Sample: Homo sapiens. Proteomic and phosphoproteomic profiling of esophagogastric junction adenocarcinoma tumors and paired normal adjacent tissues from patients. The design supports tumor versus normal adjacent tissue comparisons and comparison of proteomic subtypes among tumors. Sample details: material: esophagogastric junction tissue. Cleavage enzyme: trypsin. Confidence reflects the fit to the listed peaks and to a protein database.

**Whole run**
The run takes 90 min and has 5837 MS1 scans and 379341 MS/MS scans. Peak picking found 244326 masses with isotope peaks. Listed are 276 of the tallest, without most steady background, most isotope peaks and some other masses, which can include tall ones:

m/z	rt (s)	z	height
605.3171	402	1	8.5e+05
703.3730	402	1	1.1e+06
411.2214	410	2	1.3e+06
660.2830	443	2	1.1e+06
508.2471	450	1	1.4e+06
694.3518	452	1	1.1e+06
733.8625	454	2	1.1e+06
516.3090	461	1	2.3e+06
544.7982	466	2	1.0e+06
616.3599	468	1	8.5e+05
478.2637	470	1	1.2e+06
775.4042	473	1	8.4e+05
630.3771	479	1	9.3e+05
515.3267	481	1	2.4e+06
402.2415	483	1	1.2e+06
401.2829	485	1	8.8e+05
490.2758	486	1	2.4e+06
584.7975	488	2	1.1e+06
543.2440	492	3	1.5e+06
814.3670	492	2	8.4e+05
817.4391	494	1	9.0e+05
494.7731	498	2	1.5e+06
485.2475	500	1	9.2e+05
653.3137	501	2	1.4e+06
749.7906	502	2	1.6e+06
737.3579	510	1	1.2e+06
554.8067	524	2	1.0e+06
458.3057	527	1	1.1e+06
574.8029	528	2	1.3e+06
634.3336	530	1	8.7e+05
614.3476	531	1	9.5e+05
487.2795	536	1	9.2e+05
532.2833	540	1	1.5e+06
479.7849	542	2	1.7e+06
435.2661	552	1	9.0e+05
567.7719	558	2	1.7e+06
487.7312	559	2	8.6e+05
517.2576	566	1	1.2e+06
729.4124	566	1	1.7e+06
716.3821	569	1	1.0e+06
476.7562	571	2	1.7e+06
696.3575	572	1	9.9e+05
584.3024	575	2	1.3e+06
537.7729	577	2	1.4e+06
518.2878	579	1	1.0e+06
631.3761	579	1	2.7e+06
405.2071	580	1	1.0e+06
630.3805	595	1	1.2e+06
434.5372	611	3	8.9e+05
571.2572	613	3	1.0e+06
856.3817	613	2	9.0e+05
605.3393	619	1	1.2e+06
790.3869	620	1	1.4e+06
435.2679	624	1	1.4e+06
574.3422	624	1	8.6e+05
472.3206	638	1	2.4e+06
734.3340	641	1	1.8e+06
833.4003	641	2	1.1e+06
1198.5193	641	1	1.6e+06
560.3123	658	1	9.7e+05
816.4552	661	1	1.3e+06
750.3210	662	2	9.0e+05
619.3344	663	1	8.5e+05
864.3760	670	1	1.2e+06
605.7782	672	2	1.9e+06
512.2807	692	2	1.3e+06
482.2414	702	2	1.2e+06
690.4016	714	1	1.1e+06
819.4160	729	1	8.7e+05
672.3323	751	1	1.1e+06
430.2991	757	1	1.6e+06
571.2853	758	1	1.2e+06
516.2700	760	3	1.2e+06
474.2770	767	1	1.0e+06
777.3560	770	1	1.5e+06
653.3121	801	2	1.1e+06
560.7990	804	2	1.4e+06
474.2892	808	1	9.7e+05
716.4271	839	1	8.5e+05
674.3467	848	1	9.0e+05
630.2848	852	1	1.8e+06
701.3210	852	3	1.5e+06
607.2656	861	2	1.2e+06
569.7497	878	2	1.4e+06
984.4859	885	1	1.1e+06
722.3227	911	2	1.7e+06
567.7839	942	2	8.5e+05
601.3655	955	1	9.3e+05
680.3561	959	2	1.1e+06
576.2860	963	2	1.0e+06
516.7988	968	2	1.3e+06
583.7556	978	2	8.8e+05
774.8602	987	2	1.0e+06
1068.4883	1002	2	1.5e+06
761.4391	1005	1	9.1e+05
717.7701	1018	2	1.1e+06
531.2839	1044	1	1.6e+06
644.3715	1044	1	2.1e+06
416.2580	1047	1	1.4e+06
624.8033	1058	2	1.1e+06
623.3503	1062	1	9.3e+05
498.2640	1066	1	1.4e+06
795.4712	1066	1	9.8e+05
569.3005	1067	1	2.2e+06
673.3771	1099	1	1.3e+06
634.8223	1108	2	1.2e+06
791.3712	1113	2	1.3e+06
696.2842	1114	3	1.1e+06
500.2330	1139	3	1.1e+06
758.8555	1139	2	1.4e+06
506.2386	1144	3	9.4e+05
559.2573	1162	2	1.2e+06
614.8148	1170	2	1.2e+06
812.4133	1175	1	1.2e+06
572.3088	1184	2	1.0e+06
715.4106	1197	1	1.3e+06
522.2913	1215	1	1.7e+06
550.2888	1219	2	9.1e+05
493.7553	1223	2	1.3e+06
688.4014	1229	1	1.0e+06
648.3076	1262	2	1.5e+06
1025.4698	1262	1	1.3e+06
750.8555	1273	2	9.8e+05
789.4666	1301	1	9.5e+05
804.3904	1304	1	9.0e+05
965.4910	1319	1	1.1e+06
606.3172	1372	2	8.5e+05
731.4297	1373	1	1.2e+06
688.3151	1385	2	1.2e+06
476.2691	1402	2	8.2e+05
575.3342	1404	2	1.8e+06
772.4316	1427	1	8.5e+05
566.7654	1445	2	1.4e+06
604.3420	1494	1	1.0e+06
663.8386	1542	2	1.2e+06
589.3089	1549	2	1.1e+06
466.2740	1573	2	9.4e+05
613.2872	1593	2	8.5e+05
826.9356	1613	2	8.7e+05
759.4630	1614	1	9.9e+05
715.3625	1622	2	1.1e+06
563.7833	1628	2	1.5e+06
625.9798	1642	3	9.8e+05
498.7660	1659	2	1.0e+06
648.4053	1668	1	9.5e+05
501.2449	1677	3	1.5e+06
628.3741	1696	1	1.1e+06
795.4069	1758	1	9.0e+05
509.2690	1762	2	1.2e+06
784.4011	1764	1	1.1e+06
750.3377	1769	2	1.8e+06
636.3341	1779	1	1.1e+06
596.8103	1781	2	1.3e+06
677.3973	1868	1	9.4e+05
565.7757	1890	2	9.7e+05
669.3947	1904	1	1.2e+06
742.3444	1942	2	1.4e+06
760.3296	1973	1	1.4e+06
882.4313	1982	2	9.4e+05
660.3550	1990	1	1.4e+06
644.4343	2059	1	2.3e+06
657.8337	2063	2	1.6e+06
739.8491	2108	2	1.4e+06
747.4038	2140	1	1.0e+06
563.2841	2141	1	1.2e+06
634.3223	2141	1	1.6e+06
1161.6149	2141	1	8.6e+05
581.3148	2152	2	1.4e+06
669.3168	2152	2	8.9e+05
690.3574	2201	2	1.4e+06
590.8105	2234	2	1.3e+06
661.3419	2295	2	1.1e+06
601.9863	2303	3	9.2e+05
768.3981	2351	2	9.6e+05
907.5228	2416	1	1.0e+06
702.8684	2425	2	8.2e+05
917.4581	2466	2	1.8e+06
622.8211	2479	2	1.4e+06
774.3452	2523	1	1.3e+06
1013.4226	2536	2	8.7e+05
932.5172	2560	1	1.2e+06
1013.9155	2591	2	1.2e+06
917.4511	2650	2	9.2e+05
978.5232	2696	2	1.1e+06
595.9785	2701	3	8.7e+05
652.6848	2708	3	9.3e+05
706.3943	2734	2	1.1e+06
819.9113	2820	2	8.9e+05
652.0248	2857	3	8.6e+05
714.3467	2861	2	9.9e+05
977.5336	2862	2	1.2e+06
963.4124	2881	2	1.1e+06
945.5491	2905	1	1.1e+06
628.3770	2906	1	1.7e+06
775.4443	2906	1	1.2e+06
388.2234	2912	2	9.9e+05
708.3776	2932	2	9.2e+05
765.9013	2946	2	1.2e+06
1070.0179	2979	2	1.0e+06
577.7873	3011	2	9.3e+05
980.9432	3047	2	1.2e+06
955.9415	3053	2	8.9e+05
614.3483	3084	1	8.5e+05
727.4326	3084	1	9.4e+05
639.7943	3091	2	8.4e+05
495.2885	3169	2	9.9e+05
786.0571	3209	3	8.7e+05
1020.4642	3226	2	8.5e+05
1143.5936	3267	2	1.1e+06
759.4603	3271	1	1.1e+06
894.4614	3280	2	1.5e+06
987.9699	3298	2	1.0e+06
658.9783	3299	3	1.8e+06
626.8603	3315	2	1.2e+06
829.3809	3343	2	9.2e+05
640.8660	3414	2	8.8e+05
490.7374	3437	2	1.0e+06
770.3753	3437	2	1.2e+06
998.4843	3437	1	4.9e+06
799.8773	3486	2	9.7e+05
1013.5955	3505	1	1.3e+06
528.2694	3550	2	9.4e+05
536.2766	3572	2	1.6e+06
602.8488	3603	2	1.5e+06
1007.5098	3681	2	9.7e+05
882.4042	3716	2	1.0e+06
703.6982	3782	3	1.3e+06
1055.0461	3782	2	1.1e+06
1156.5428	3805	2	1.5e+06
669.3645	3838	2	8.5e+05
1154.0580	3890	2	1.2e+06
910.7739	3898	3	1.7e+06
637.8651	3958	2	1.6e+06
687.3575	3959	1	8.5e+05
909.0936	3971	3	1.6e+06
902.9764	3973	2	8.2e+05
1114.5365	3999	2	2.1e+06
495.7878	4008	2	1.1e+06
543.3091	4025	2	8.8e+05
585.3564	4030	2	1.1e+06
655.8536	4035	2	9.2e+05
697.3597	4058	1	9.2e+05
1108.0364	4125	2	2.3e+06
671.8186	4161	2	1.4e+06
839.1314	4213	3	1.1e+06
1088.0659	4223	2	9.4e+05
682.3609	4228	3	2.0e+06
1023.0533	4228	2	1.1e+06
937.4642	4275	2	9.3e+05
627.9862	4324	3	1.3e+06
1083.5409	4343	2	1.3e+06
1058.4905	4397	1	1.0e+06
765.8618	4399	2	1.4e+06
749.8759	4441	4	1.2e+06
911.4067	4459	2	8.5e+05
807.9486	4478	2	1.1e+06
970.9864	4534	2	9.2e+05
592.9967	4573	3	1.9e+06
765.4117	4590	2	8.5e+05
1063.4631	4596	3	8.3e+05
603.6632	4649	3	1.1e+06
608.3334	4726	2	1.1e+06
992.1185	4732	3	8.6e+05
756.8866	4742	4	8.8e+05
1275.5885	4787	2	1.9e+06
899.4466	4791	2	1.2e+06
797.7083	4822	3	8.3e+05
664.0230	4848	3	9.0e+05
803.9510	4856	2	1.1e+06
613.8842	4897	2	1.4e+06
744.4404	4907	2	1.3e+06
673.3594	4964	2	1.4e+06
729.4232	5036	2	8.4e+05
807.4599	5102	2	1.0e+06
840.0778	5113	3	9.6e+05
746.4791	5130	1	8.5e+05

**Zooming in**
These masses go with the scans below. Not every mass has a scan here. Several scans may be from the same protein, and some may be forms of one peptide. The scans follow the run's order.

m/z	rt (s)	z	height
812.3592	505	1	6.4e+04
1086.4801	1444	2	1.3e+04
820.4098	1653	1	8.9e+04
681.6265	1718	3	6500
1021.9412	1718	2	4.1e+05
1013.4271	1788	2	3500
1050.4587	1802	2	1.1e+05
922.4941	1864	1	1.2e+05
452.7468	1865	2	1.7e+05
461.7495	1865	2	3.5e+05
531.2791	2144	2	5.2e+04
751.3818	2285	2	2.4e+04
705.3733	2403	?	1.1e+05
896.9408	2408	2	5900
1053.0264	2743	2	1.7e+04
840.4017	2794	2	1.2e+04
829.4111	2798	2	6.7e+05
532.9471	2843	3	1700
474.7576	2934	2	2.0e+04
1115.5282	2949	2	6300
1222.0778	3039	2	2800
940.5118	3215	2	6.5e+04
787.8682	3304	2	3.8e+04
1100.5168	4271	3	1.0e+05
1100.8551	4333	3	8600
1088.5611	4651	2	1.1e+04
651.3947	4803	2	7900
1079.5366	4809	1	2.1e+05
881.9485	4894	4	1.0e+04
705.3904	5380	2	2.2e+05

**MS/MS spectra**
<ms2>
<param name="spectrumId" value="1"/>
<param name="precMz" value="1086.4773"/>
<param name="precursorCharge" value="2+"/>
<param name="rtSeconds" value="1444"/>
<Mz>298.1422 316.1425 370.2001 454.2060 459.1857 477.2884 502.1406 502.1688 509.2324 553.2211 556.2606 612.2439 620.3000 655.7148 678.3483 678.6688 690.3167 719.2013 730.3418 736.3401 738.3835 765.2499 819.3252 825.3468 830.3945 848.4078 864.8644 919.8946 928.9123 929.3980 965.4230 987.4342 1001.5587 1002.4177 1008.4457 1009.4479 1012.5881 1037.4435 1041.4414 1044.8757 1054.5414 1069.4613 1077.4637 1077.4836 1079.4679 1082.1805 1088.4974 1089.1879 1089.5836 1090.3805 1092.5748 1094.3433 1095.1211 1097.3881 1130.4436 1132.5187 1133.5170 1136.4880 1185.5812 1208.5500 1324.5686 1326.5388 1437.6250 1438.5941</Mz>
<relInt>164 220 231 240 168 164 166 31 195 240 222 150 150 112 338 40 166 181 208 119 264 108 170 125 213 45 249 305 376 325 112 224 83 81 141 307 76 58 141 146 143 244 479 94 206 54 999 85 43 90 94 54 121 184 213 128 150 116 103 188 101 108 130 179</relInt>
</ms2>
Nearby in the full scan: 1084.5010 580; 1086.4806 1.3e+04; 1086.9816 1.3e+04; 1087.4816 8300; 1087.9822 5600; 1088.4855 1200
Fragment annotation: 298.1422 (b3-H2O) | 678.3483 (y6) | 830.3945 (b8-H2O) | 848.4078 (b8) | 864.8644 (y15++) | 919.8946 (y17-H2O++) | 928.9123 (y17++) | 965.4230 (y9) | 1008.4457 (b9) | 1077.4836 (precursor-H2O++) | 1136.4880 (b10) | 1324.5686 (y12) | 1437.6250 (y13)
Peptide call: LSDAGQYLC(+57.02)QAGDDSNSN(+0.98)KK
Est. probability: 0.40
Also possible: LSDAGQYLC(+57.02)QAGDDSN(+0.98)SNKK, probability 0.35; none of these, probability 0.25
From: Polymeric immunoglobulin receptor (PIGR, P01833), if the peptide is right

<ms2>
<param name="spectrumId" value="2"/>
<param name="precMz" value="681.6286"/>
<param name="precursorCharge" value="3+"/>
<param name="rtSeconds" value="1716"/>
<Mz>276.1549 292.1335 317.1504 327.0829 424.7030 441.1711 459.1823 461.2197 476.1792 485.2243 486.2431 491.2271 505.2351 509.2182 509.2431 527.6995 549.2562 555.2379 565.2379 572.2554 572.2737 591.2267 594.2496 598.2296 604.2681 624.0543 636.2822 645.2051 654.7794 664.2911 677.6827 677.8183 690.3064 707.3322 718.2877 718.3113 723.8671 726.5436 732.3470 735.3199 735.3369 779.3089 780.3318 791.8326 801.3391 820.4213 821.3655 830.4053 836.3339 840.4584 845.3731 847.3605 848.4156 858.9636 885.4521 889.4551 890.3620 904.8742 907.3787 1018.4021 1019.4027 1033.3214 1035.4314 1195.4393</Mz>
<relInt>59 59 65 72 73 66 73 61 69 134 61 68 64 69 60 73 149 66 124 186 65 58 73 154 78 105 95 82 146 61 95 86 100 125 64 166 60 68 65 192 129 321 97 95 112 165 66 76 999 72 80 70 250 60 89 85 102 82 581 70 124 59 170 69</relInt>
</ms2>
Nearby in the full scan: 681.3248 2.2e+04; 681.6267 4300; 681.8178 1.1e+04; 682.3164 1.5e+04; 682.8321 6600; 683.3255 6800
Fragment annotation: 509.2182 (y10-H2O++) | 549.2562 (y5) | 555.2379 (b6-NH3) | 572.2737 (b6) | 598.2296 (y11++) | 654.7794 (y12++) | 664.2911 (y6) | 707.3322 (a7) | 718.3113 (b7-NH3) | 735.3369 (b7) | 779.3089 (y7) | 791.8326 (y14-NH3++) | 820.4213 (a8) | 830.4053 (b8-H2O) | 836.3339 (y8) | 848.4156 (b8) | 890.3620 (y9-NH3) | 907.3787 (y9) | 1018.4021 (y10-NH3) | 1035.4314 (y10)
Peptide call: LSDAGQYLC(+57.02)QAGDDSNSNK
Est. probability: 0.99
From: Polymeric immunoglobulin receptor (PIGR, P01833)

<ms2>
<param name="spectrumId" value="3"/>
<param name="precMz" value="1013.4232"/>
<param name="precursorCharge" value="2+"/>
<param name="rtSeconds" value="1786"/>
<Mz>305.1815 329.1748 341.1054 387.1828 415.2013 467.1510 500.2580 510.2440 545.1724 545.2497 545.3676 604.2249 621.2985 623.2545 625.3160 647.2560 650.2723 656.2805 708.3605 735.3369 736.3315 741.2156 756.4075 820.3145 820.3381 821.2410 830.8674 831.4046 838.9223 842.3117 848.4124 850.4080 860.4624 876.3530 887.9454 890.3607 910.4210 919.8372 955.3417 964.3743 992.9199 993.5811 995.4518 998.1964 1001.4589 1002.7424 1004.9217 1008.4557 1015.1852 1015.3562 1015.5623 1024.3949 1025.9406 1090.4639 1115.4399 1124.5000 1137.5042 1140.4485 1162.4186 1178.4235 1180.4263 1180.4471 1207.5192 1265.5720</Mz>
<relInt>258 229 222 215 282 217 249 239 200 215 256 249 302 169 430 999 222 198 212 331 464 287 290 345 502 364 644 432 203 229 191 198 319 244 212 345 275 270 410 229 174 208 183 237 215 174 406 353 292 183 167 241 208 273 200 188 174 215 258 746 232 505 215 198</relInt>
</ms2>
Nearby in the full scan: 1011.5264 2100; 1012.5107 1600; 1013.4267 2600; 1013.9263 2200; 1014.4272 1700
Fragment annotation: no ion series assigned
Peptide call: no peptide assigned

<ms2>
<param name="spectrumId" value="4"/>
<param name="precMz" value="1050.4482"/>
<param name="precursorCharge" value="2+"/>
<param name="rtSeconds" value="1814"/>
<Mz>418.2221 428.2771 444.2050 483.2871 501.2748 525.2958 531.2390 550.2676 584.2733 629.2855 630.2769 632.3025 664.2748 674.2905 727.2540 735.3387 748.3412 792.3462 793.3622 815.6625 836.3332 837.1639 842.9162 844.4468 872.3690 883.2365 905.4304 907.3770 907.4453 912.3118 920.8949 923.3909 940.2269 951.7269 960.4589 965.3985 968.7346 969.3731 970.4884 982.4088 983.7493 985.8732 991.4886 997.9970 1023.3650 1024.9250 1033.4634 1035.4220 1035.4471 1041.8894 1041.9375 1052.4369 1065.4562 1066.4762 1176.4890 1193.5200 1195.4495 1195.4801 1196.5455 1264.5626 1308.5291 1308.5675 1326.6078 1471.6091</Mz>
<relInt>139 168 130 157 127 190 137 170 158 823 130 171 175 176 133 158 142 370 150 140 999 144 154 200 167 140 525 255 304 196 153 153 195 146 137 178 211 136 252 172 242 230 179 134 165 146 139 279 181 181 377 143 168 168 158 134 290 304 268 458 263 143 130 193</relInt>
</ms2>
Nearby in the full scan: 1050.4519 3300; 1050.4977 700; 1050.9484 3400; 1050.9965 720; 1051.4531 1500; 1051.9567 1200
Fragment annotation: 444.2050 (b4) | 531.2390 (y5-H2O) | 629.2855 (b6) | 664.2748 (y6) | 792.3462 (b7) | 836.3332 (y8) | 905.4304 (b8) | 907.3770 (y9) | 965.3985 (y18++) | 1035.4220 (y10) | 1041.9375 (precursor-NH3++) | 1065.4562 (b9) | 1176.4890 (b10-NH3) | 1193.5200 (b10) | 1195.4495 (y11) | 1264.5626 (b11) | 1308.5675 (y12) | 1471.6091 (y13)
Peptide call: (+57.02)-LSDAGQYLC(+57.02)QAGDDSNSNK
Est. probability: 0.40
Also possible: none of these, probability 0.60
From: Polymeric immunoglobulin receptor (PIGR, P01833), if the peptide is right

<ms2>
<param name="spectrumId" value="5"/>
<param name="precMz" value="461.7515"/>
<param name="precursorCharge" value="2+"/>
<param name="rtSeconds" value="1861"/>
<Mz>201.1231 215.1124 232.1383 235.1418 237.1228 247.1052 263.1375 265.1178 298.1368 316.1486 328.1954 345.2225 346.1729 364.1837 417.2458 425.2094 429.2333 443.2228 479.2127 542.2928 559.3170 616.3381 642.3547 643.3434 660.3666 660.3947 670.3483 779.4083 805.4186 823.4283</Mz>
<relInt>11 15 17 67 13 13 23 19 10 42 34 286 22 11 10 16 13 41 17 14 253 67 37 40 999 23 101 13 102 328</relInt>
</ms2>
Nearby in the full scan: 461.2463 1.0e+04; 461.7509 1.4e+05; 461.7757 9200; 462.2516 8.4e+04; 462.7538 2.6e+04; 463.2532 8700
Fragment annotation: 201.1231 (int(TV)) | 215.1124 (y2-NH3) | 232.1383 (y2) | 235.1418 (a2) | 237.1228 (int(YT-CO)) | 247.1052 (int(YT-H2O)) | 263.1375 (b2) | 265.1178 (int(YT)) | 298.1368 (int(TVD-H2O)) | 316.1486 (int(TVD)) | 328.1954 (y3-NH3) | 345.2225 (y3) | 346.1729 (b3-H2O) | 364.1837 (b3) | 429.2333 (int(TVDL)) | 443.2228 (y4-NH3) | 479.2127 (int(YTVD)) | 542.2928 (y5-NH3) | 559.3170 (y5) | 642.3547 (y6-H2O) | 643.3434 (y6-NH3) | 660.3666 (y6) | 805.4186 (y7-H2O) | 823.4283 (y7)
Peptide call: VYTVDLGR
Est. probability: 0.99
From: Polymeric immunoglobulin receptor (PIGR, P01833)

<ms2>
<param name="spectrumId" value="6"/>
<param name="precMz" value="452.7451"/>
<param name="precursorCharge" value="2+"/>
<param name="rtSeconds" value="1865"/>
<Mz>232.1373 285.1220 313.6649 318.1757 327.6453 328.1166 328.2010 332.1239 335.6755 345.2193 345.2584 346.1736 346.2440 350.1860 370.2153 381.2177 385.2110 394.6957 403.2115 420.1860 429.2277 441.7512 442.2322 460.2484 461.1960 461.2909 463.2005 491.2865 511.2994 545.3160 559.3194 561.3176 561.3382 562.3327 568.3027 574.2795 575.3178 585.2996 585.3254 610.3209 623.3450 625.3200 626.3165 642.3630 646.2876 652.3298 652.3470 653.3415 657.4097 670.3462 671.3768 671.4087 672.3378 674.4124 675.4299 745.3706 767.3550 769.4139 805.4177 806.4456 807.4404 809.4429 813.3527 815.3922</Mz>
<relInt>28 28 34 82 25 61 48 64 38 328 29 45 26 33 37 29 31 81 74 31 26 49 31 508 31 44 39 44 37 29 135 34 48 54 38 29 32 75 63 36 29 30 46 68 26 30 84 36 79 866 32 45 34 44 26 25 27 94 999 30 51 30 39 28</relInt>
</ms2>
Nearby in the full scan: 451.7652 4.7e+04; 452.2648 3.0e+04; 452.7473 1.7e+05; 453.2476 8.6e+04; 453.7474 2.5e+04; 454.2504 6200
Against scan 5, the neutral mass is about 18.01 Da lighter. Shared peaks include that scan's y2, y3 and y5. Shifted by that mass: that scan's b3 to 346.1736, y6 to 642.3630, y7 to 805.4177.
Fragment annotation: 232.1373 (y2) | 318.1757 (a3) | 328.2010 (y3-NH3) | 345.2193 (y3) | 346.1736 (b3) | 394.6957 (y7-NH3++) | 403.2115 (y7++) | 442.2322 (y4-H2O) | 460.2484 (y4) | 559.3194 (y5) | 625.3200 (y6-NH3) | 642.3630 (y6) | 805.4177 (y7)
Peptide call: VYT(-18.01)VDLGR
Est. probability: 0.90
From: Polymeric immunoglobulin receptor (PIGR, P01833)

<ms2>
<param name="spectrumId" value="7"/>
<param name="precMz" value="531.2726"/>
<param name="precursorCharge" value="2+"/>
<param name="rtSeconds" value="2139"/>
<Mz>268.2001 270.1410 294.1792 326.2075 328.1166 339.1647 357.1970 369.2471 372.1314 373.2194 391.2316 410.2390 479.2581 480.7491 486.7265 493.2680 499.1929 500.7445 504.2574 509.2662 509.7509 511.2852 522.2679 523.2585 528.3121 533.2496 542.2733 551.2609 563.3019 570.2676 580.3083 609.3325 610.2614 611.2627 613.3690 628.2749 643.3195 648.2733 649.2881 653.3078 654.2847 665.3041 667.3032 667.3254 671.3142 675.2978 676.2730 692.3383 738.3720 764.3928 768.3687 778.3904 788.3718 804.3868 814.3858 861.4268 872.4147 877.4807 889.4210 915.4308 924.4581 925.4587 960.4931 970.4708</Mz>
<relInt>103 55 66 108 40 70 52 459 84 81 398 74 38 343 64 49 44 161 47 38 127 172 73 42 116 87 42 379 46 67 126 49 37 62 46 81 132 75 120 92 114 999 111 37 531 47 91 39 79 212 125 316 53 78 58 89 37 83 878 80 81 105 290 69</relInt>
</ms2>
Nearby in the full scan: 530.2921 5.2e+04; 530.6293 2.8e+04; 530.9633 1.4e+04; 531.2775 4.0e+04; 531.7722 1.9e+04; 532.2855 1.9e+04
Fragment annotation: 294.1792 (y2) | 372.1314 (int(NC(+57.02)P)) | 373.2194 (y3-H2O) | 391.2316 (y3) | 410.2390 (int(VT(-18.01)IN)) | 480.7491 (y8++) | 511.2852 (b5) | 522.2679 (precursor-H2O++) | 533.2496 (y4-H2O) | 551.2609 (y4) | 643.3195 (a6) | 648.2733 (y5-NH3) | 653.3078 (b6-H2O) | 654.2847 (b6-NH3) | 665.3041 (y5) | 671.3142 (b6) | 768.3687 (b7) | 778.3904 (y6) | 861.4268 (y7) | 915.4308 (b8) | 960.4931 (y8)
Peptide call: TVT(-18.01)INC(+57.02)PFK
Est. probability: 0.85
Also possible: none of these, probability 0.15
From: Polymeric immunoglobulin receptor (PIGR, P01833)

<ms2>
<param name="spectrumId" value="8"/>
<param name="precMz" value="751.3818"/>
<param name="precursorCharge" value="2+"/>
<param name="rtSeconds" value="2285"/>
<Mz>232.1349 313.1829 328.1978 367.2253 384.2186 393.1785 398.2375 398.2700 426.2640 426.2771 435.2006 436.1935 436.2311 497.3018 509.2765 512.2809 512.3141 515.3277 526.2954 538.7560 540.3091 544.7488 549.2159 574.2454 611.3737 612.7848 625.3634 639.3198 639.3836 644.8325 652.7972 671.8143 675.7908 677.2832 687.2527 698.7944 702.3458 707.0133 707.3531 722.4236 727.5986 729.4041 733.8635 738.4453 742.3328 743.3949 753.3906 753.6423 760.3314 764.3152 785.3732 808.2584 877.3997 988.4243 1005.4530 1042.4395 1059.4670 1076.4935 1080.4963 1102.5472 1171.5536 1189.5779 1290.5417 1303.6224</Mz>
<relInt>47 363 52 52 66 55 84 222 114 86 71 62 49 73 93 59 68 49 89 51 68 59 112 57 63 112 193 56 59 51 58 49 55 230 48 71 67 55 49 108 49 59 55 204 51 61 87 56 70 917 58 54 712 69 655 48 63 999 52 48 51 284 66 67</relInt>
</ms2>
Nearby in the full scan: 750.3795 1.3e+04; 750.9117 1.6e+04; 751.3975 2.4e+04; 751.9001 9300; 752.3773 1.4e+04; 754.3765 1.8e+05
Fragment annotation: 313.1829 (b3) | 398.2375 (int(VNIA)) | 426.2771 (b4) | 497.3018 (b5) | 538.7560 (y10++) | 549.2159 (y5) | 625.3634 (b6) | 677.2832 (y6) | 738.4453 (b7) | 764.3152 (y7) | 877.3997 (y8) | 988.4243 (y9-NH3) | 1005.4530 (y9) | 1059.4670 (y10-NH3) | 1076.4935 (y10) | 1171.5536 (y11-H2O) | 1189.5779 (y11) | 1303.6224 (y12)
Peptide call: VVNIAQLSQDDSGR
Est. probability: 0.99
From: Polymeric immunoglobulin receptor (PIGR, P01833)

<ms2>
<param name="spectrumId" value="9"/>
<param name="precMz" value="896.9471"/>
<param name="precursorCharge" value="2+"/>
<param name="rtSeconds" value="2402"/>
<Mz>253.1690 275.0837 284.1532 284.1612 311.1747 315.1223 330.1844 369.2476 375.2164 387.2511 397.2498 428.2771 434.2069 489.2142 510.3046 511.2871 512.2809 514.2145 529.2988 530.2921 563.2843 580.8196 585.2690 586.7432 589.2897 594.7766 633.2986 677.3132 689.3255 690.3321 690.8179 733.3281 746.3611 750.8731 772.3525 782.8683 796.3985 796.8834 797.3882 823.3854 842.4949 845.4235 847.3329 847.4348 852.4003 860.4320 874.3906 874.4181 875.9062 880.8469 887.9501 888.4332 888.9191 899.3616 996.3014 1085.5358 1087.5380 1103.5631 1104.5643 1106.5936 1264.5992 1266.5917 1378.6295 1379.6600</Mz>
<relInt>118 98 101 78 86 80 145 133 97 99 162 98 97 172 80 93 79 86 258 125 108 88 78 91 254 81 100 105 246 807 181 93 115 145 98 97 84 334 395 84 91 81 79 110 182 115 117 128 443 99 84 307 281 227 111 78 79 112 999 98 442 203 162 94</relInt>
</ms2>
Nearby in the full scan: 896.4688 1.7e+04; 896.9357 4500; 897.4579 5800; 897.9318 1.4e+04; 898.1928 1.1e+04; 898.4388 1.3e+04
Fragment annotation: 284.1612 (b3-H2O) | 397.2498 (b4-H2O) | 511.2871 (b5-H2O) | 529.2988 (b5) | 589.2897 (y5) | 689.3255 (b6) | 690.3321 (y6) | 746.3611 (y12++) | 750.8731 (b13-H2O++) | 796.8834 (y13++) | 797.3882 (y13++ isotope) | 860.4320 (y7) | 887.9501 (precursor-H2O++) | 888.4332 (precursor-NH3++) | 1085.5358 (b9-H2O) | 1087.5380 (y9-NH3) | 1103.5631 (b9) | 1104.5643 (y9) | 1264.5992 (y10) | 1378.6295 (y11)
Peptide call: TVTINC(+57.02)PFK(+42.01)TENAQK
Est. probability: 0.90
From: Polymeric immunoglobulin receptor (PIGR, P01833)

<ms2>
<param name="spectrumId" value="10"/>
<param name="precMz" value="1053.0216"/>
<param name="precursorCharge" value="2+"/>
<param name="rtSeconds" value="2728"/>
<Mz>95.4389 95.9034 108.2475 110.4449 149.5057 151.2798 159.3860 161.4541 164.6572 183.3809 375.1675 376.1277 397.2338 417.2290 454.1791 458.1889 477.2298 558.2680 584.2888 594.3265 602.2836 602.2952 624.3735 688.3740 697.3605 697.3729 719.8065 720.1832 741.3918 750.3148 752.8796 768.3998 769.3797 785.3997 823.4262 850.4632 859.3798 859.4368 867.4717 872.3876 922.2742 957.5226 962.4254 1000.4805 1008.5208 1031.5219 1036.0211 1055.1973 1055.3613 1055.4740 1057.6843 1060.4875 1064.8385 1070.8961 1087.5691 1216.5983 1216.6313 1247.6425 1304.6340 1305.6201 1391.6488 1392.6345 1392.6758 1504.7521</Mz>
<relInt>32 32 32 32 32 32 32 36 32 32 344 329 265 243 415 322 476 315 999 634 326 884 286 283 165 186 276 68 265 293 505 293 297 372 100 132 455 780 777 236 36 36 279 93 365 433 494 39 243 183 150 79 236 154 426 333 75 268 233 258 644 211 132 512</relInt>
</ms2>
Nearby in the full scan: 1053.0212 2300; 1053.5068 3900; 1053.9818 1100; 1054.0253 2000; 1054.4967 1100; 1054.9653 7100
Fragment annotation: 375.1675 (int(C(+57.02)IT)) | 584.2888 (b6-H2O) | 594.3265 (y5) | 602.2952 (b6) | 697.3729 (b7-H2O) | 768.3998 (y7) | 859.4368 (y16++) | 867.4717 (y8) | 1000.4805 (b10-H2O) | 1087.5691 (y10) | 1216.5983 (y11)
Peptide call: GGC(+57.02)ITLISSEGYVSSKYAGR
Est. probability: 0.90
From: Polymeric immunoglobulin receptor (PIGR, P01833)

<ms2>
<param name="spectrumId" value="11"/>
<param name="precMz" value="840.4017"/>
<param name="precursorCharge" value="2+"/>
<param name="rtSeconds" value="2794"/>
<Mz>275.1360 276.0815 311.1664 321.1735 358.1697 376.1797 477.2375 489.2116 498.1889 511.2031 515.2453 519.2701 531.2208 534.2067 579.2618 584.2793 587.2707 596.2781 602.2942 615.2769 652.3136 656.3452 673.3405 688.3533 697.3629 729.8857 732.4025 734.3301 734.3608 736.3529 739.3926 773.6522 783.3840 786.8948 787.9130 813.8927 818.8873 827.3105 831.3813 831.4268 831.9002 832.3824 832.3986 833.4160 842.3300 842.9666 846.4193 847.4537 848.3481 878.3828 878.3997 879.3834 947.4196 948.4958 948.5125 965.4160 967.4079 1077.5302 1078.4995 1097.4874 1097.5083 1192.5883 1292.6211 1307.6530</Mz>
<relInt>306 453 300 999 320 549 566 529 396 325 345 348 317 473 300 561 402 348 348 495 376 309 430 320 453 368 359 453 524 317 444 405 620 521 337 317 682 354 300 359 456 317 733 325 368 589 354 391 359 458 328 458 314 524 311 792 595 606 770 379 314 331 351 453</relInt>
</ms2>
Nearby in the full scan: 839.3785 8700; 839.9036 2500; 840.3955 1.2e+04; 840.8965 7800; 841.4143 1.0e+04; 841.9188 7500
Fragment annotation: 321.1735 (y3) | 489.2116 (b5) | 584.2793 (b6-H2O) | 602.2942 (b6) | 697.3629 (b7-H2O) | 878.3828 (y8) | 879.3834 (y8 isotope) | 965.4160 (y9) | 1078.4995 (y10) | 1097.4874 (b11) | 1292.6211 (y12)
Peptide call: GGC(+57.02)ITLISSEGYVSSK + a sodium ion in place of a proton (+21.982 Da) (site open)
Est. probability: 0.90
From: Polymeric immunoglobulin receptor (PIGR, P01833)

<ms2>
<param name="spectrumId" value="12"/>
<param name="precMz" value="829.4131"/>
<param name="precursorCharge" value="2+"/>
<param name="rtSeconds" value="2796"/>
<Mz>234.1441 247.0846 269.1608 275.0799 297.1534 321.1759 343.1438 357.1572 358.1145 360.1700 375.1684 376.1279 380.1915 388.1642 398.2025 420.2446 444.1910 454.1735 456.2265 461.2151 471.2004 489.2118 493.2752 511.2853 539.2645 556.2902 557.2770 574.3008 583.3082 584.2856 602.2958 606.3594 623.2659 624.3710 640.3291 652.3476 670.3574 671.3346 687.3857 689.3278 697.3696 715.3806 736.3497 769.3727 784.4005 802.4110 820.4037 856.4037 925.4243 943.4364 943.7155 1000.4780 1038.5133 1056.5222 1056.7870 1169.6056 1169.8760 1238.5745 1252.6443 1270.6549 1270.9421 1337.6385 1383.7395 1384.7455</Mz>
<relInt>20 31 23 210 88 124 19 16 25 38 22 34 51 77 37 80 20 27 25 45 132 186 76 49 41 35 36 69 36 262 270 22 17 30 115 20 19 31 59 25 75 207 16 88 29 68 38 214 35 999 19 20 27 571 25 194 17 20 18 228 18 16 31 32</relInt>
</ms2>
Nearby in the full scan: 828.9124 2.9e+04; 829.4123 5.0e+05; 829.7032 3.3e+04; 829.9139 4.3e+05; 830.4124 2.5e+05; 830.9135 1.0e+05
Compared with scan 11, this peptide measures about 21.98 Da lighter. The peaks in common include that scan's b5, b6 and y3. Moved by the same mass: scan 11's y8 to 856.4037, y9 to 943.4364, y10 to 1056.5222, y12 to 1270.6549.
Fragment annotation: 234.1441 (y2) | 247.0846 (a3) | 275.0799 (b3) | 321.1759 (y3) | 357.1572 (int(C(+57.02)IT-H2O)) | 360.1700 (a4) | 375.1684 (int(C(+57.02)IT)) | 388.1642 (b4) | 420.2446 (y4) | 461.2151 (a5) | 471.2004 (b5-H2O) | 489.2118 (b5) | 574.3008 (a6) | 583.3082 (y5) | 584.2856 (b6-H2O) | 602.2958 (b6) | 640.3291 (y6) | 687.3857 (a7) | 697.3696 (b7-H2O) | 715.3806 (b7) | 769.3727 (y7) | 784.4005 (b8-H2O) | 802.4110 (b8) | 820.4037 (precursor-H2O++) | 856.4037 (y8) | 925.4243 (y9-H2O) | 943.4364 (y9) | 1000.4780 (b10-H2O) | 1038.5133 (y10-H2O) | 1056.5222 (y10) | 1169.6056 (y11) | 1238.5745 (b12) | 1252.6443 (y12-H2O) | 1270.6549 (y12) | 1337.6385 (b13) | 1383.7395 (y13) | 1384.7455 (y13 isotope)
Peptide call: GGC(+57.02)ITLISSEGYVSSK
Est. probability: 0.99
From: Polymeric immunoglobulin receptor (PIGR, P01833)

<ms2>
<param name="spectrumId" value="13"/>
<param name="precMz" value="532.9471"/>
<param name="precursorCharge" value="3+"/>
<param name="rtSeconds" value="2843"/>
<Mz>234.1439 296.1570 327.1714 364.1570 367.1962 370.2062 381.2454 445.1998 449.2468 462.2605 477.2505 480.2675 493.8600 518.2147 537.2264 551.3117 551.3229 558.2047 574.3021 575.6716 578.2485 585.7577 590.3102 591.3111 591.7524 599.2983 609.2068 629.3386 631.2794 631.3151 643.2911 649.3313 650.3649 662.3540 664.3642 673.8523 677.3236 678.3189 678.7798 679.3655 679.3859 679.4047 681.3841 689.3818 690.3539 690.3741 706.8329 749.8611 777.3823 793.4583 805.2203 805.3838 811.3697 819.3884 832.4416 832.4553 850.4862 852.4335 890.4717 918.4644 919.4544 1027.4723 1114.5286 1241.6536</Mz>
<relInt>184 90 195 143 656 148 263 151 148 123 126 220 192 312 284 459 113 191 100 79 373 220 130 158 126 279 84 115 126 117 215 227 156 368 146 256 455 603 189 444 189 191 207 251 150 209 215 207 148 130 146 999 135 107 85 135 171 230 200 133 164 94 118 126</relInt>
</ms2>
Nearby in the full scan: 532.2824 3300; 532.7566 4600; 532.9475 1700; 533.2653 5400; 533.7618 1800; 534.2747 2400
Fragment annotation: 367.1962 (y3) | 370.2062 (int(AGIQ)) | 551.3229 (y5) | 578.2485 (b5) | 649.3313 (a6) | 662.3540 (y6-NH3) | 673.8523 (y13++) | 677.3236 (b6) | 679.3859 (y6) | 805.3838 (b8) | 832.4553 (y8-NH3) | 890.4717 (a9) | 918.4644 (b9)
Peptide call: LHPDDVAGIQALYGK
Est. probability: 0.99
From: Matrix metalloproteinase-19 (MMP19, Q99542)

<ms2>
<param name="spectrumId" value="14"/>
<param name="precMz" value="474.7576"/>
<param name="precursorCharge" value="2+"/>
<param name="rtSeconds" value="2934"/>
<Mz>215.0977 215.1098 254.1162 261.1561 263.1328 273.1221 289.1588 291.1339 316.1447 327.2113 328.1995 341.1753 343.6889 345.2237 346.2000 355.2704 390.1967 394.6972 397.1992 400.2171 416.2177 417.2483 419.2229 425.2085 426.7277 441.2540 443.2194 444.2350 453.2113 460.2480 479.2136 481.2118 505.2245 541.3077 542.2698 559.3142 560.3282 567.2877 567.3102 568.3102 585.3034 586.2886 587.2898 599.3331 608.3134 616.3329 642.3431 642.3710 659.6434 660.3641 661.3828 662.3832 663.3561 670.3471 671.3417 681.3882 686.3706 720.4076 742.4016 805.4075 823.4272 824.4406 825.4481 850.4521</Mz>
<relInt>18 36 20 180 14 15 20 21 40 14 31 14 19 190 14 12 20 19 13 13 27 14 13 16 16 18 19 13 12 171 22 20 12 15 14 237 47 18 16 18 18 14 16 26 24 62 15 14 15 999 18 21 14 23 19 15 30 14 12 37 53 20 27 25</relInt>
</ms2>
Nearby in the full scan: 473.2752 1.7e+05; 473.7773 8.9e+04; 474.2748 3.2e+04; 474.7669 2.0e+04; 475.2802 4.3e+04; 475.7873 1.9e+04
Compared with scan 5, the neutral mass is about 26.01 Da heavier. The peaks in common include that scan's y3, y5, y6 and y7. Shifted by that mass: scan 5's b3 to 390.1967.
Fragment annotation: 215.1098 (y2-NH3) | 261.1561 (a2) | 289.1588 (b2) | 327.2113 (y3-H2O) | 328.1995 (y3-NH3) | 345.2237 (y3) | 390.1967 (b3) | 443.2194 (y4-NH3) | 460.2480 (y4) | 479.2136 (int(YTVD)) | 541.3077 (y5-H2O) | 559.3142 (y5) | 586.2886 (b5-H2O) | 642.3431 (y6-H2O) | 660.3641 (y6) | 805.4075 (y7-H2O) | 823.4272 (y7)
Peptide call: (+26.02)-VYTVDLGR
Est. probability: 0.85
Also possible: none of these, probability 0.15
From: Polymeric immunoglobulin receptor (PIGR, P01833)

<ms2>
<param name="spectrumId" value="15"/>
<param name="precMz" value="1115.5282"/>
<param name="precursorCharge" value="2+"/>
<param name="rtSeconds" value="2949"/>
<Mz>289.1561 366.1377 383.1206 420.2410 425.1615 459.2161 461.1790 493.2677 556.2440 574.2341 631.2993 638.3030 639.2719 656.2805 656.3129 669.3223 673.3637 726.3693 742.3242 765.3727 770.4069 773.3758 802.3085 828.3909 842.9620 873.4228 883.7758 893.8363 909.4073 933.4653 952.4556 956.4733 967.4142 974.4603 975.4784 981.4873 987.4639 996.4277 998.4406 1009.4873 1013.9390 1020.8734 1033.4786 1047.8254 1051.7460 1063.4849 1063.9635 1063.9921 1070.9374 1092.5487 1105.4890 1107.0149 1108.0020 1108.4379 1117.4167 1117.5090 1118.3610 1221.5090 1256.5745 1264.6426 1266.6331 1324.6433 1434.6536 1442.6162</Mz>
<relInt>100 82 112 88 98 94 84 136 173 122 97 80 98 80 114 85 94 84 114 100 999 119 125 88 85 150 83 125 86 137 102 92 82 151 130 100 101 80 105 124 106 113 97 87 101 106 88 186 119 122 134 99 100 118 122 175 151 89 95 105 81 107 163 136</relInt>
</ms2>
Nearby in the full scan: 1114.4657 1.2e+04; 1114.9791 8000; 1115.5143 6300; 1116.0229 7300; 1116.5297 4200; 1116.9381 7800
Fragment annotation: 289.1561 (y2) | 459.2161 (int(YPPT)) | 556.2440 (b6-H2O) | 574.2341 (b6) | 656.2805 (b7-NH3) | 673.3637 (y6) | 742.3242 (b8-H2O) | 770.4069 (y7) | 873.4228 (b9) | 933.4653 (y8) | 956.4733 (b10-H2O) | 974.4603 (b10) | 1013.9390 (y18-NH3++) | 1063.4849 (y19-NH3++) | 1063.9921 (y19-NH3++ isotope) | 1107.0149 (precursor-NH3++) | 1256.5745 (y10) | 1442.6162 (b13-H2O)
Peptide call: SVEGNSVSITC(+57.02)YYPPTSVNR
Est. probability: 0.85
Also possible: none of these, probability 0.15
From: Polymeric immunoglobulin receptor (PIGR, P01833)

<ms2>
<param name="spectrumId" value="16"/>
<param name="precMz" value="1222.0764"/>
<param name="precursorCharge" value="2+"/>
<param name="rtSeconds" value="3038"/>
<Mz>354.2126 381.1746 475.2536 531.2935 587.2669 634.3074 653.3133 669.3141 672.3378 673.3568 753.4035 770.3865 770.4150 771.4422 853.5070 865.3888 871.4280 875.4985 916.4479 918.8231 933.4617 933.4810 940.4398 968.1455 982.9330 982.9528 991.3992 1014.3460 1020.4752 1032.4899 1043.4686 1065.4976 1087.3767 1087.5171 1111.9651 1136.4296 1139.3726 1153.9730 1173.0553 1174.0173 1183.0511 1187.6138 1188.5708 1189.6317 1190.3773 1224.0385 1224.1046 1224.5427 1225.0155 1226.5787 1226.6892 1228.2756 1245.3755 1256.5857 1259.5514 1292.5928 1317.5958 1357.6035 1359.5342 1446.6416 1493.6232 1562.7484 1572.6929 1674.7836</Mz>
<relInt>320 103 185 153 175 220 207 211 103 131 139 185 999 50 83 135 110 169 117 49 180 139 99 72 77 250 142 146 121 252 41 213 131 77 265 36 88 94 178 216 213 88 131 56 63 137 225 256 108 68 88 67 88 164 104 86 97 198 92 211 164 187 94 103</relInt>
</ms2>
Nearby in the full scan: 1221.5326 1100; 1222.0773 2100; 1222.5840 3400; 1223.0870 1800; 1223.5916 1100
Compared with scan 15, this peptide measures about 213.10 Da heavier. Recurring here: that scan's y6, y7, y8 and y10.
Fragment annotation: 475.2536 (y4) | 673.3568 (y6) | 753.4035 (y7-NH3) | 770.4150 (y7) | 916.4479 (y8-NH3) | 933.4810 (y8) | 1187.6138 (b12) | 1256.5857 (y10) | 1357.6035 (y11)
Peptide call: VNSVEGNSVSITC(+57.02)YYPPTSVNR
Est. probability: 0.90
From: Polymeric immunoglobulin receptor (PIGR, P01833)

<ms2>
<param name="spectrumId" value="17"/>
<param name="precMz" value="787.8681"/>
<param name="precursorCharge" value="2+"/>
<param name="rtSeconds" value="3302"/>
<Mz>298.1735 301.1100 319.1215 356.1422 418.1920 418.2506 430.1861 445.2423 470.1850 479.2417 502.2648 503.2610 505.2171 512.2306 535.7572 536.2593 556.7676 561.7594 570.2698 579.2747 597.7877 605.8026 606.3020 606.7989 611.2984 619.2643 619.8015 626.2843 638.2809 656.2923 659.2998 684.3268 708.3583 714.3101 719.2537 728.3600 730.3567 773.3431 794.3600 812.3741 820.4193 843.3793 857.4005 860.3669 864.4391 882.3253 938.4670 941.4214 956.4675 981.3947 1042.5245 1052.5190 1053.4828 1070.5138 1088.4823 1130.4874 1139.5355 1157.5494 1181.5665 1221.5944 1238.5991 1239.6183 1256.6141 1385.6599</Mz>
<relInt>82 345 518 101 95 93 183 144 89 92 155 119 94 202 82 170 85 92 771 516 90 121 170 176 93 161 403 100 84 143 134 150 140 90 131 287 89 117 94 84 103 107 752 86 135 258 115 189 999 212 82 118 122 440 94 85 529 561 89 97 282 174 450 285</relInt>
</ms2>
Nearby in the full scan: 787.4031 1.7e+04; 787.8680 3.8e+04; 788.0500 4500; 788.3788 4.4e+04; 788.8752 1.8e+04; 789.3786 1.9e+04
Fragment annotation: 298.1735 (b3) | 301.1100 (y3-H2O) | 319.1215 (y3) | 356.1422 (int(PEE)) | 418.1920 (y4) | 445.2423 (b4) | 502.2648 (b5) | 505.2171 (y5) | 619.2643 (y6) | 728.3600 (b7) | 857.4005 (b8) | 938.4670 (b9-H2O) | 956.4675 (b9) | 1053.4828 (b10-NH3) | 1070.5138 (b10) | 1130.4874 (y11) | 1139.5355 (b11-H2O) | 1157.5494 (b11) | 1238.5991 (b12-H2O) | 1256.6141 (b12) | 1385.6599 (b13)
Peptide call: SPIFGPEEVNSVEGN
Est. probability: 0.98
From: Polymeric immunoglobulin receptor (PIGR, P01833)

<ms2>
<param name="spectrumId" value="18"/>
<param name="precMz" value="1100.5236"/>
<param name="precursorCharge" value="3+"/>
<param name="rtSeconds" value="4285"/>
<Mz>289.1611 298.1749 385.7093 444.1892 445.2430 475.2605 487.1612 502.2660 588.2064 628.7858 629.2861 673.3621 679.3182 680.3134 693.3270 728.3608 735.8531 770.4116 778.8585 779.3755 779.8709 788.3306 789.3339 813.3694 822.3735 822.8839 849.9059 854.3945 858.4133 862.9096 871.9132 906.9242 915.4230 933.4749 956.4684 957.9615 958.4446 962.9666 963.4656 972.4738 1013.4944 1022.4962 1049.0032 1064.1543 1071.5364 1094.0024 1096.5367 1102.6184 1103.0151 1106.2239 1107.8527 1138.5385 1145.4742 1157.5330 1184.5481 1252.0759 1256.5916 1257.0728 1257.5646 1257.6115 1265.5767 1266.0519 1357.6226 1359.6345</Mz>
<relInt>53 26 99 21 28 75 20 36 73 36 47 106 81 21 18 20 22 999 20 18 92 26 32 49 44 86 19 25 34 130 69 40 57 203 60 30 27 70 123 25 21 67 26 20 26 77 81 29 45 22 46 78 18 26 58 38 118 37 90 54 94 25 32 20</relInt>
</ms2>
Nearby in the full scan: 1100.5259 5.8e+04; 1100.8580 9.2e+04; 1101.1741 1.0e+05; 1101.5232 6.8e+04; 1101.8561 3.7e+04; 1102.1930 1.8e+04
Relative to scan 16, this peptide measures about 856.41 Da heavier. Shared peaks include that scan's y4, y6, y7, y8 and y11.
Fragment annotation: 289.1611 (y2) | 298.1749 (b3) | 385.7093 (y7++) | 445.2430 (b4) | 475.2605 (y4) | 487.1612 (int(C(+57.02)YY)) | 502.2660 (b5) | 588.2064 (int(TC(+57.02)YY)) | 628.7858 (y10++) | 629.2861 (y10++ isotope) | 673.3621 (y6) | 679.3182 (y11++) | 728.3608 (b7) | 735.8531 (y12++) | 770.4116 (y7) | 779.3755 (y13++) | 933.4749 (y8) | 956.4684 (b9) | 957.9615 (y17++) | 1096.5367 (y9) | 1157.5330 (b11) | 1357.6226 (y11)
Peptide call: SPIFGPEEVNSVEGNSVSITC(+57.02)YYPPTSVNR
Est. probability: 0.98
From: Polymeric immunoglobulin receptor (PIGR, P01833)

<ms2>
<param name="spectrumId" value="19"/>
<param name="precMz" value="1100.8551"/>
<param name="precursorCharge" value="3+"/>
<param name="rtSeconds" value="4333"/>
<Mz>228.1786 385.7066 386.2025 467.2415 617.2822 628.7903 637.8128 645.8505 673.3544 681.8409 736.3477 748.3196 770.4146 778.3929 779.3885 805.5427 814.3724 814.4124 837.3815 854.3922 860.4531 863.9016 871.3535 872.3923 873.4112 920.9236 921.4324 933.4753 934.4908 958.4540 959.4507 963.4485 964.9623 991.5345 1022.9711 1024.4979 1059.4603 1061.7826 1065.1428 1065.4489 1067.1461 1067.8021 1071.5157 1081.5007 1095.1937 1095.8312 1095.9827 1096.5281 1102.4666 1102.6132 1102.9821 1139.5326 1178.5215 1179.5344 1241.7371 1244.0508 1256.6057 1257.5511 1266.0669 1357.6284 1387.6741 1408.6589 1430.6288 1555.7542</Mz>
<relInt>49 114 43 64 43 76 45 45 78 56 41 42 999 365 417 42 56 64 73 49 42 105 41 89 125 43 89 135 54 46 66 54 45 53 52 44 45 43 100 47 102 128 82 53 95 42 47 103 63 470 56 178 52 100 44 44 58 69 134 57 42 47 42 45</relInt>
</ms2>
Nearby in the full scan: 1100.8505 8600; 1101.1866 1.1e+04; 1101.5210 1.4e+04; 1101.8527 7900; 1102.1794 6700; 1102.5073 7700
Fragment annotation: 385.7066 (y7++) | 467.2415 (y8++) | 628.7903 (y10++) | 673.3544 (y6) | 770.4146 (y7) | 863.9016 (y15-NH3++) | 920.9236 (y16-NH3++) | 921.4324 (y16-NH3++ isotope) | 933.4753 (y8) | 1096.5281 (y9) | 1139.5326 (b11-H2O) | 1256.6057 (b12) | 1357.6284 (y11)
Peptide call: SPIFGPEEVNSVEGNSVSITC(+57.02)YYPPTSVNR as its M+1 isotope
Est. probability: 0.30
Also possible: SPIFGPEEVNSVEGN(+0.98)SVSITC(+57.02)YYPPTSVNR, probability 0.25; none of these, probability 0.45
From: Polymeric immunoglobulin receptor (PIGR, P01833), if the peptide is right

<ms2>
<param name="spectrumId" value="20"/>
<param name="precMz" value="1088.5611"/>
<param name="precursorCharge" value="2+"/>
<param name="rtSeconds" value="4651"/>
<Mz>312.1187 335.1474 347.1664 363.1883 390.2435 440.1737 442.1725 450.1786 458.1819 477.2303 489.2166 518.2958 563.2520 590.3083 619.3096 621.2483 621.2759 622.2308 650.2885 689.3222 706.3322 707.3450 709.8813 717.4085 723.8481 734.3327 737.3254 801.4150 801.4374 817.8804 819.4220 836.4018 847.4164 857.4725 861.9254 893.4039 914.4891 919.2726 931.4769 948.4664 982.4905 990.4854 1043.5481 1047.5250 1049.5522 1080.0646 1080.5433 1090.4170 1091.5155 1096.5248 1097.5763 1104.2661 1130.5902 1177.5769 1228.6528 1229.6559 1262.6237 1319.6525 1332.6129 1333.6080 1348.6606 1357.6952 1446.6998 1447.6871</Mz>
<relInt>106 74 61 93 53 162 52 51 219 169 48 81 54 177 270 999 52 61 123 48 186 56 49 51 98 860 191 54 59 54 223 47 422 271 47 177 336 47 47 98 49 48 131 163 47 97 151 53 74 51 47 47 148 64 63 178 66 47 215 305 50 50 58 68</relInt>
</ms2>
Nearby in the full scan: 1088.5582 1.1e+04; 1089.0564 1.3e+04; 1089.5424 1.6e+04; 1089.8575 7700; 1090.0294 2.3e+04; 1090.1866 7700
Fragment annotation: 363.1883 (y3) | 477.2303 (y4) | 590.3083 (y5) | 619.3096 (b6) | 706.3322 (b7) | 801.4150 (b8-H2O) | 819.4220 (b8) | 857.4725 (y8) | 914.4891 (y9) | 948.4664 (b9) | 1047.5250 (b10) | 1228.6528 (y12) | 1262.6237 (b12) | 1319.6525 (b13) | 1357.6952 (y13)
Peptide call: GLSFDVSLEVSQGPGLLNDTK
Est. probability: 0.99
From: Polymeric immunoglobulin receptor (PIGR, P01833)

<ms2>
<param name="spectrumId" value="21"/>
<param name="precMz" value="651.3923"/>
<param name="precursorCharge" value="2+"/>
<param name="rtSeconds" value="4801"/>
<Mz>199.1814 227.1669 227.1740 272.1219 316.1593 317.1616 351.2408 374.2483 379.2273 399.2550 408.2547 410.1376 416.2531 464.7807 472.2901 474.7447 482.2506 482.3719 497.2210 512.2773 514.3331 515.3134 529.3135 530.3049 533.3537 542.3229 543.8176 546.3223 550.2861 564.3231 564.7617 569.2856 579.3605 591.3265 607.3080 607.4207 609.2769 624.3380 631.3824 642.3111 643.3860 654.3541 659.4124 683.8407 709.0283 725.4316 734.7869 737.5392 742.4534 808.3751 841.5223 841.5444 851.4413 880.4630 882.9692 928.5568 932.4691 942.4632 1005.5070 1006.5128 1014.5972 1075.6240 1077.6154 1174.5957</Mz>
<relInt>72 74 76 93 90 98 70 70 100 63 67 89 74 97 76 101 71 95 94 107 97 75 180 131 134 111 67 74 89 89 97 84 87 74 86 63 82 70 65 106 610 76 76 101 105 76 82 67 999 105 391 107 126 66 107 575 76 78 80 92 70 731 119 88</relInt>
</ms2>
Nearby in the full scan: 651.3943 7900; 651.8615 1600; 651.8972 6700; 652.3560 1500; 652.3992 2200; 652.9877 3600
Fragment annotation: 199.1814 (a2) | 227.1740 (b2) | 374.2483 (b3) | 464.7807 (y8++) | 529.3135 (y9-H2O++) | 530.3049 (y4) | 643.3860 (y5) | 659.4124 (b6) | 725.4316 (y6-NH3) | 742.4534 (y6) | 841.5223 (y7) | 928.5568 (y8) | 1014.5972 (b9) | 1075.6240 (y9)
Peptide call: LLFSVVINQLR
Est. probability: 0.99
From: Polymeric immunoglobulin receptor (PIGR, P01833)

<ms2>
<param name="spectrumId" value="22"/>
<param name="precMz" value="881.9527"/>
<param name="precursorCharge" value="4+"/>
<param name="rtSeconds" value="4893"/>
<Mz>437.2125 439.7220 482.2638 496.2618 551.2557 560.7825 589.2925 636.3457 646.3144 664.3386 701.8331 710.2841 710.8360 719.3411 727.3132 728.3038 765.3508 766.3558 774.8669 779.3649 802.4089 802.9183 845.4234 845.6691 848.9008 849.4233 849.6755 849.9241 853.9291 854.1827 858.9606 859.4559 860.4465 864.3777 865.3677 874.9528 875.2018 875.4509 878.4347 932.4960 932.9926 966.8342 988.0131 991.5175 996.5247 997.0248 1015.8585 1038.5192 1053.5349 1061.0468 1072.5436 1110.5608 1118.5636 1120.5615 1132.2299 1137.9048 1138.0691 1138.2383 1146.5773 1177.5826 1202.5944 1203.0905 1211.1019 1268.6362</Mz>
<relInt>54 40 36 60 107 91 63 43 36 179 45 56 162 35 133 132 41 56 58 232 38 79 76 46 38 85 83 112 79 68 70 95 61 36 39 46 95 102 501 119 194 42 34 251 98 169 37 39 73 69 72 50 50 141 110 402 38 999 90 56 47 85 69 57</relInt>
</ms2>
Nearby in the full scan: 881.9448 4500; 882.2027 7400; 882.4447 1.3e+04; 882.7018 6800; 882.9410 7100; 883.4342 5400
Fragment annotation: no ion series assigned
Peptide call: no peptide assigned

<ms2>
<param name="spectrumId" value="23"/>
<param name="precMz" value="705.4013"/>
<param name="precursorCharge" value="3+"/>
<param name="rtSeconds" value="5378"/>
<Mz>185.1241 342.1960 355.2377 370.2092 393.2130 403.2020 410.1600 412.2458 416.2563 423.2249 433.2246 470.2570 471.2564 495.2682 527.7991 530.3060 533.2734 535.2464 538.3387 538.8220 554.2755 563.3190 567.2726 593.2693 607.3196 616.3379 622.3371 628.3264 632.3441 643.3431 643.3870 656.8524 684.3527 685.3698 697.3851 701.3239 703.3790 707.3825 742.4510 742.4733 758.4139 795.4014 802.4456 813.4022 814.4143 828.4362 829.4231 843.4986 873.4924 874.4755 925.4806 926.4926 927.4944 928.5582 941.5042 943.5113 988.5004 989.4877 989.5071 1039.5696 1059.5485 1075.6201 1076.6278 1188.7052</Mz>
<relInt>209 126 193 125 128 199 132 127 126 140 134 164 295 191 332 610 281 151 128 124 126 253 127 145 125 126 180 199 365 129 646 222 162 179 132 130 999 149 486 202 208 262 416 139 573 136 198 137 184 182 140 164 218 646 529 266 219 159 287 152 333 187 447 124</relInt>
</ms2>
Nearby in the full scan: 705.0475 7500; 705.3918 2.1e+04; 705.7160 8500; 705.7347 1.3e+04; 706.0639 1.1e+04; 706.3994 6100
Compared with scan 21, this peptide measures about 812.41 Da heavier. The peaks in common include scan 21's y4, y5, y6, y8 and y9. Moved by the same mass: that scan's b2 to 1039.5696 (b10 here).
Fragment annotation: 342.1960 (b3) | 416.2563 (y3) | 470.2570 (b4) | 530.3060 (y4) | 628.3264 (b6) | 643.3870 (y5) | 742.4510 (y6) | 795.4014 (b8-H2O) | 813.4022 (b8) | 926.4926 (b9) | 928.5582 (y8) | 1039.5696 (b10) | 1075.6201 (y9) | 1188.7052 (y10)
Peptide call: LDIQGTGQLLFSVVINQLR
Est. probability: 0.99
From: Polymeric immunoglobulin receptor (PIGR, P01833)

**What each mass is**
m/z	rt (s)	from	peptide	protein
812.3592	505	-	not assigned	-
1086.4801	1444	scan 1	LSDAGQYLC(+57.02)QAGDDSNSN(+0.98)KK (only a guess)	PIGR, if the peptide is right
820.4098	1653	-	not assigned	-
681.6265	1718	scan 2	LSDAGQYLC(+57.02)QAGDDSNSNK	PIGR
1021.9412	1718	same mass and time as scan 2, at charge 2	LSDAGQYLC(+57.02)QAGDDSNSNK	PIGR
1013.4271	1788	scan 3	not assigned	-
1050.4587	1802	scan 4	(+57.02)-LSDAGQYLC(+57.02)QAGDDSNSNK (only a guess)	PIGR, if the peptide is right
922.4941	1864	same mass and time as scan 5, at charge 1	VYTVDLGR	PIGR
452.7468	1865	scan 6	VYT(-18.01)VDLGR	PIGR
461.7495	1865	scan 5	VYTVDLGR	PIGR
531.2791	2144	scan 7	TVT(-18.01)INC(+57.02)PFK	PIGR
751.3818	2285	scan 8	VVNIAQLSQDDSGR	PIGR
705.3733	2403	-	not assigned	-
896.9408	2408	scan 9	TVTINC(+57.02)PFK(+42.01)TENAQK	PIGR
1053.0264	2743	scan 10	GGC(+57.02)ITLISSEGYVSSKYAGR	PIGR
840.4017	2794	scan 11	GGC(+57.02)ITLISSEGYVSSK plus a sodium ion in place of a proton (+21.982 Da), site not determined	PIGR
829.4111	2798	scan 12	GGC(+57.02)ITLISSEGYVSSK	PIGR
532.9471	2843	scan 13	LHPDDVAGIQALYGK	MMP19
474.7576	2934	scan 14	(+26.02)-VYTVDLGR	PIGR
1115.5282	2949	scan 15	SVEGNSVSITC(+57.02)YYPPTSVNR	PIGR
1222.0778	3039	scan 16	VNSVEGNSVSITC(+57.02)YYPPTSVNR	PIGR
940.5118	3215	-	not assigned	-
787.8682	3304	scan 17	SPIFGPEEVNSVEGN	PIGR
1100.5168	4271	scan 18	SPIFGPEEVNSVEGNSVSITC(+57.02)YYPPTSVNR	PIGR
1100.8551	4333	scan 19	SPIFGPEEVNSVEGNSVSITC(+57.02)YYPPTSVNR as its M+1 isotope (only a guess)	PIGR, if the peptide is right
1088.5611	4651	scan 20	GLSFDVSLEVSQGPGLLNDTK	PIGR
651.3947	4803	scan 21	LLFSVVINQLR	PIGR
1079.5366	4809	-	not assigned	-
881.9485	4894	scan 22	not assigned	-
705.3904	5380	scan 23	LDIQGTGQLLFSVVINQLR	PIGR

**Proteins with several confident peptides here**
- Scans 2, 5, 6, 7, 8, 9, 10, 11, 12, 14, 15, 16, 17, 18, 20, 21 and 23: 14 peptides of Polymeric immunoglobulin receptor (PIGR, P01833). These scans cover residues 20-49, 62-81, 94-107, 118-161 and 193-230 of its 764 residues. Scans 1, 4 and 19 may belong here too.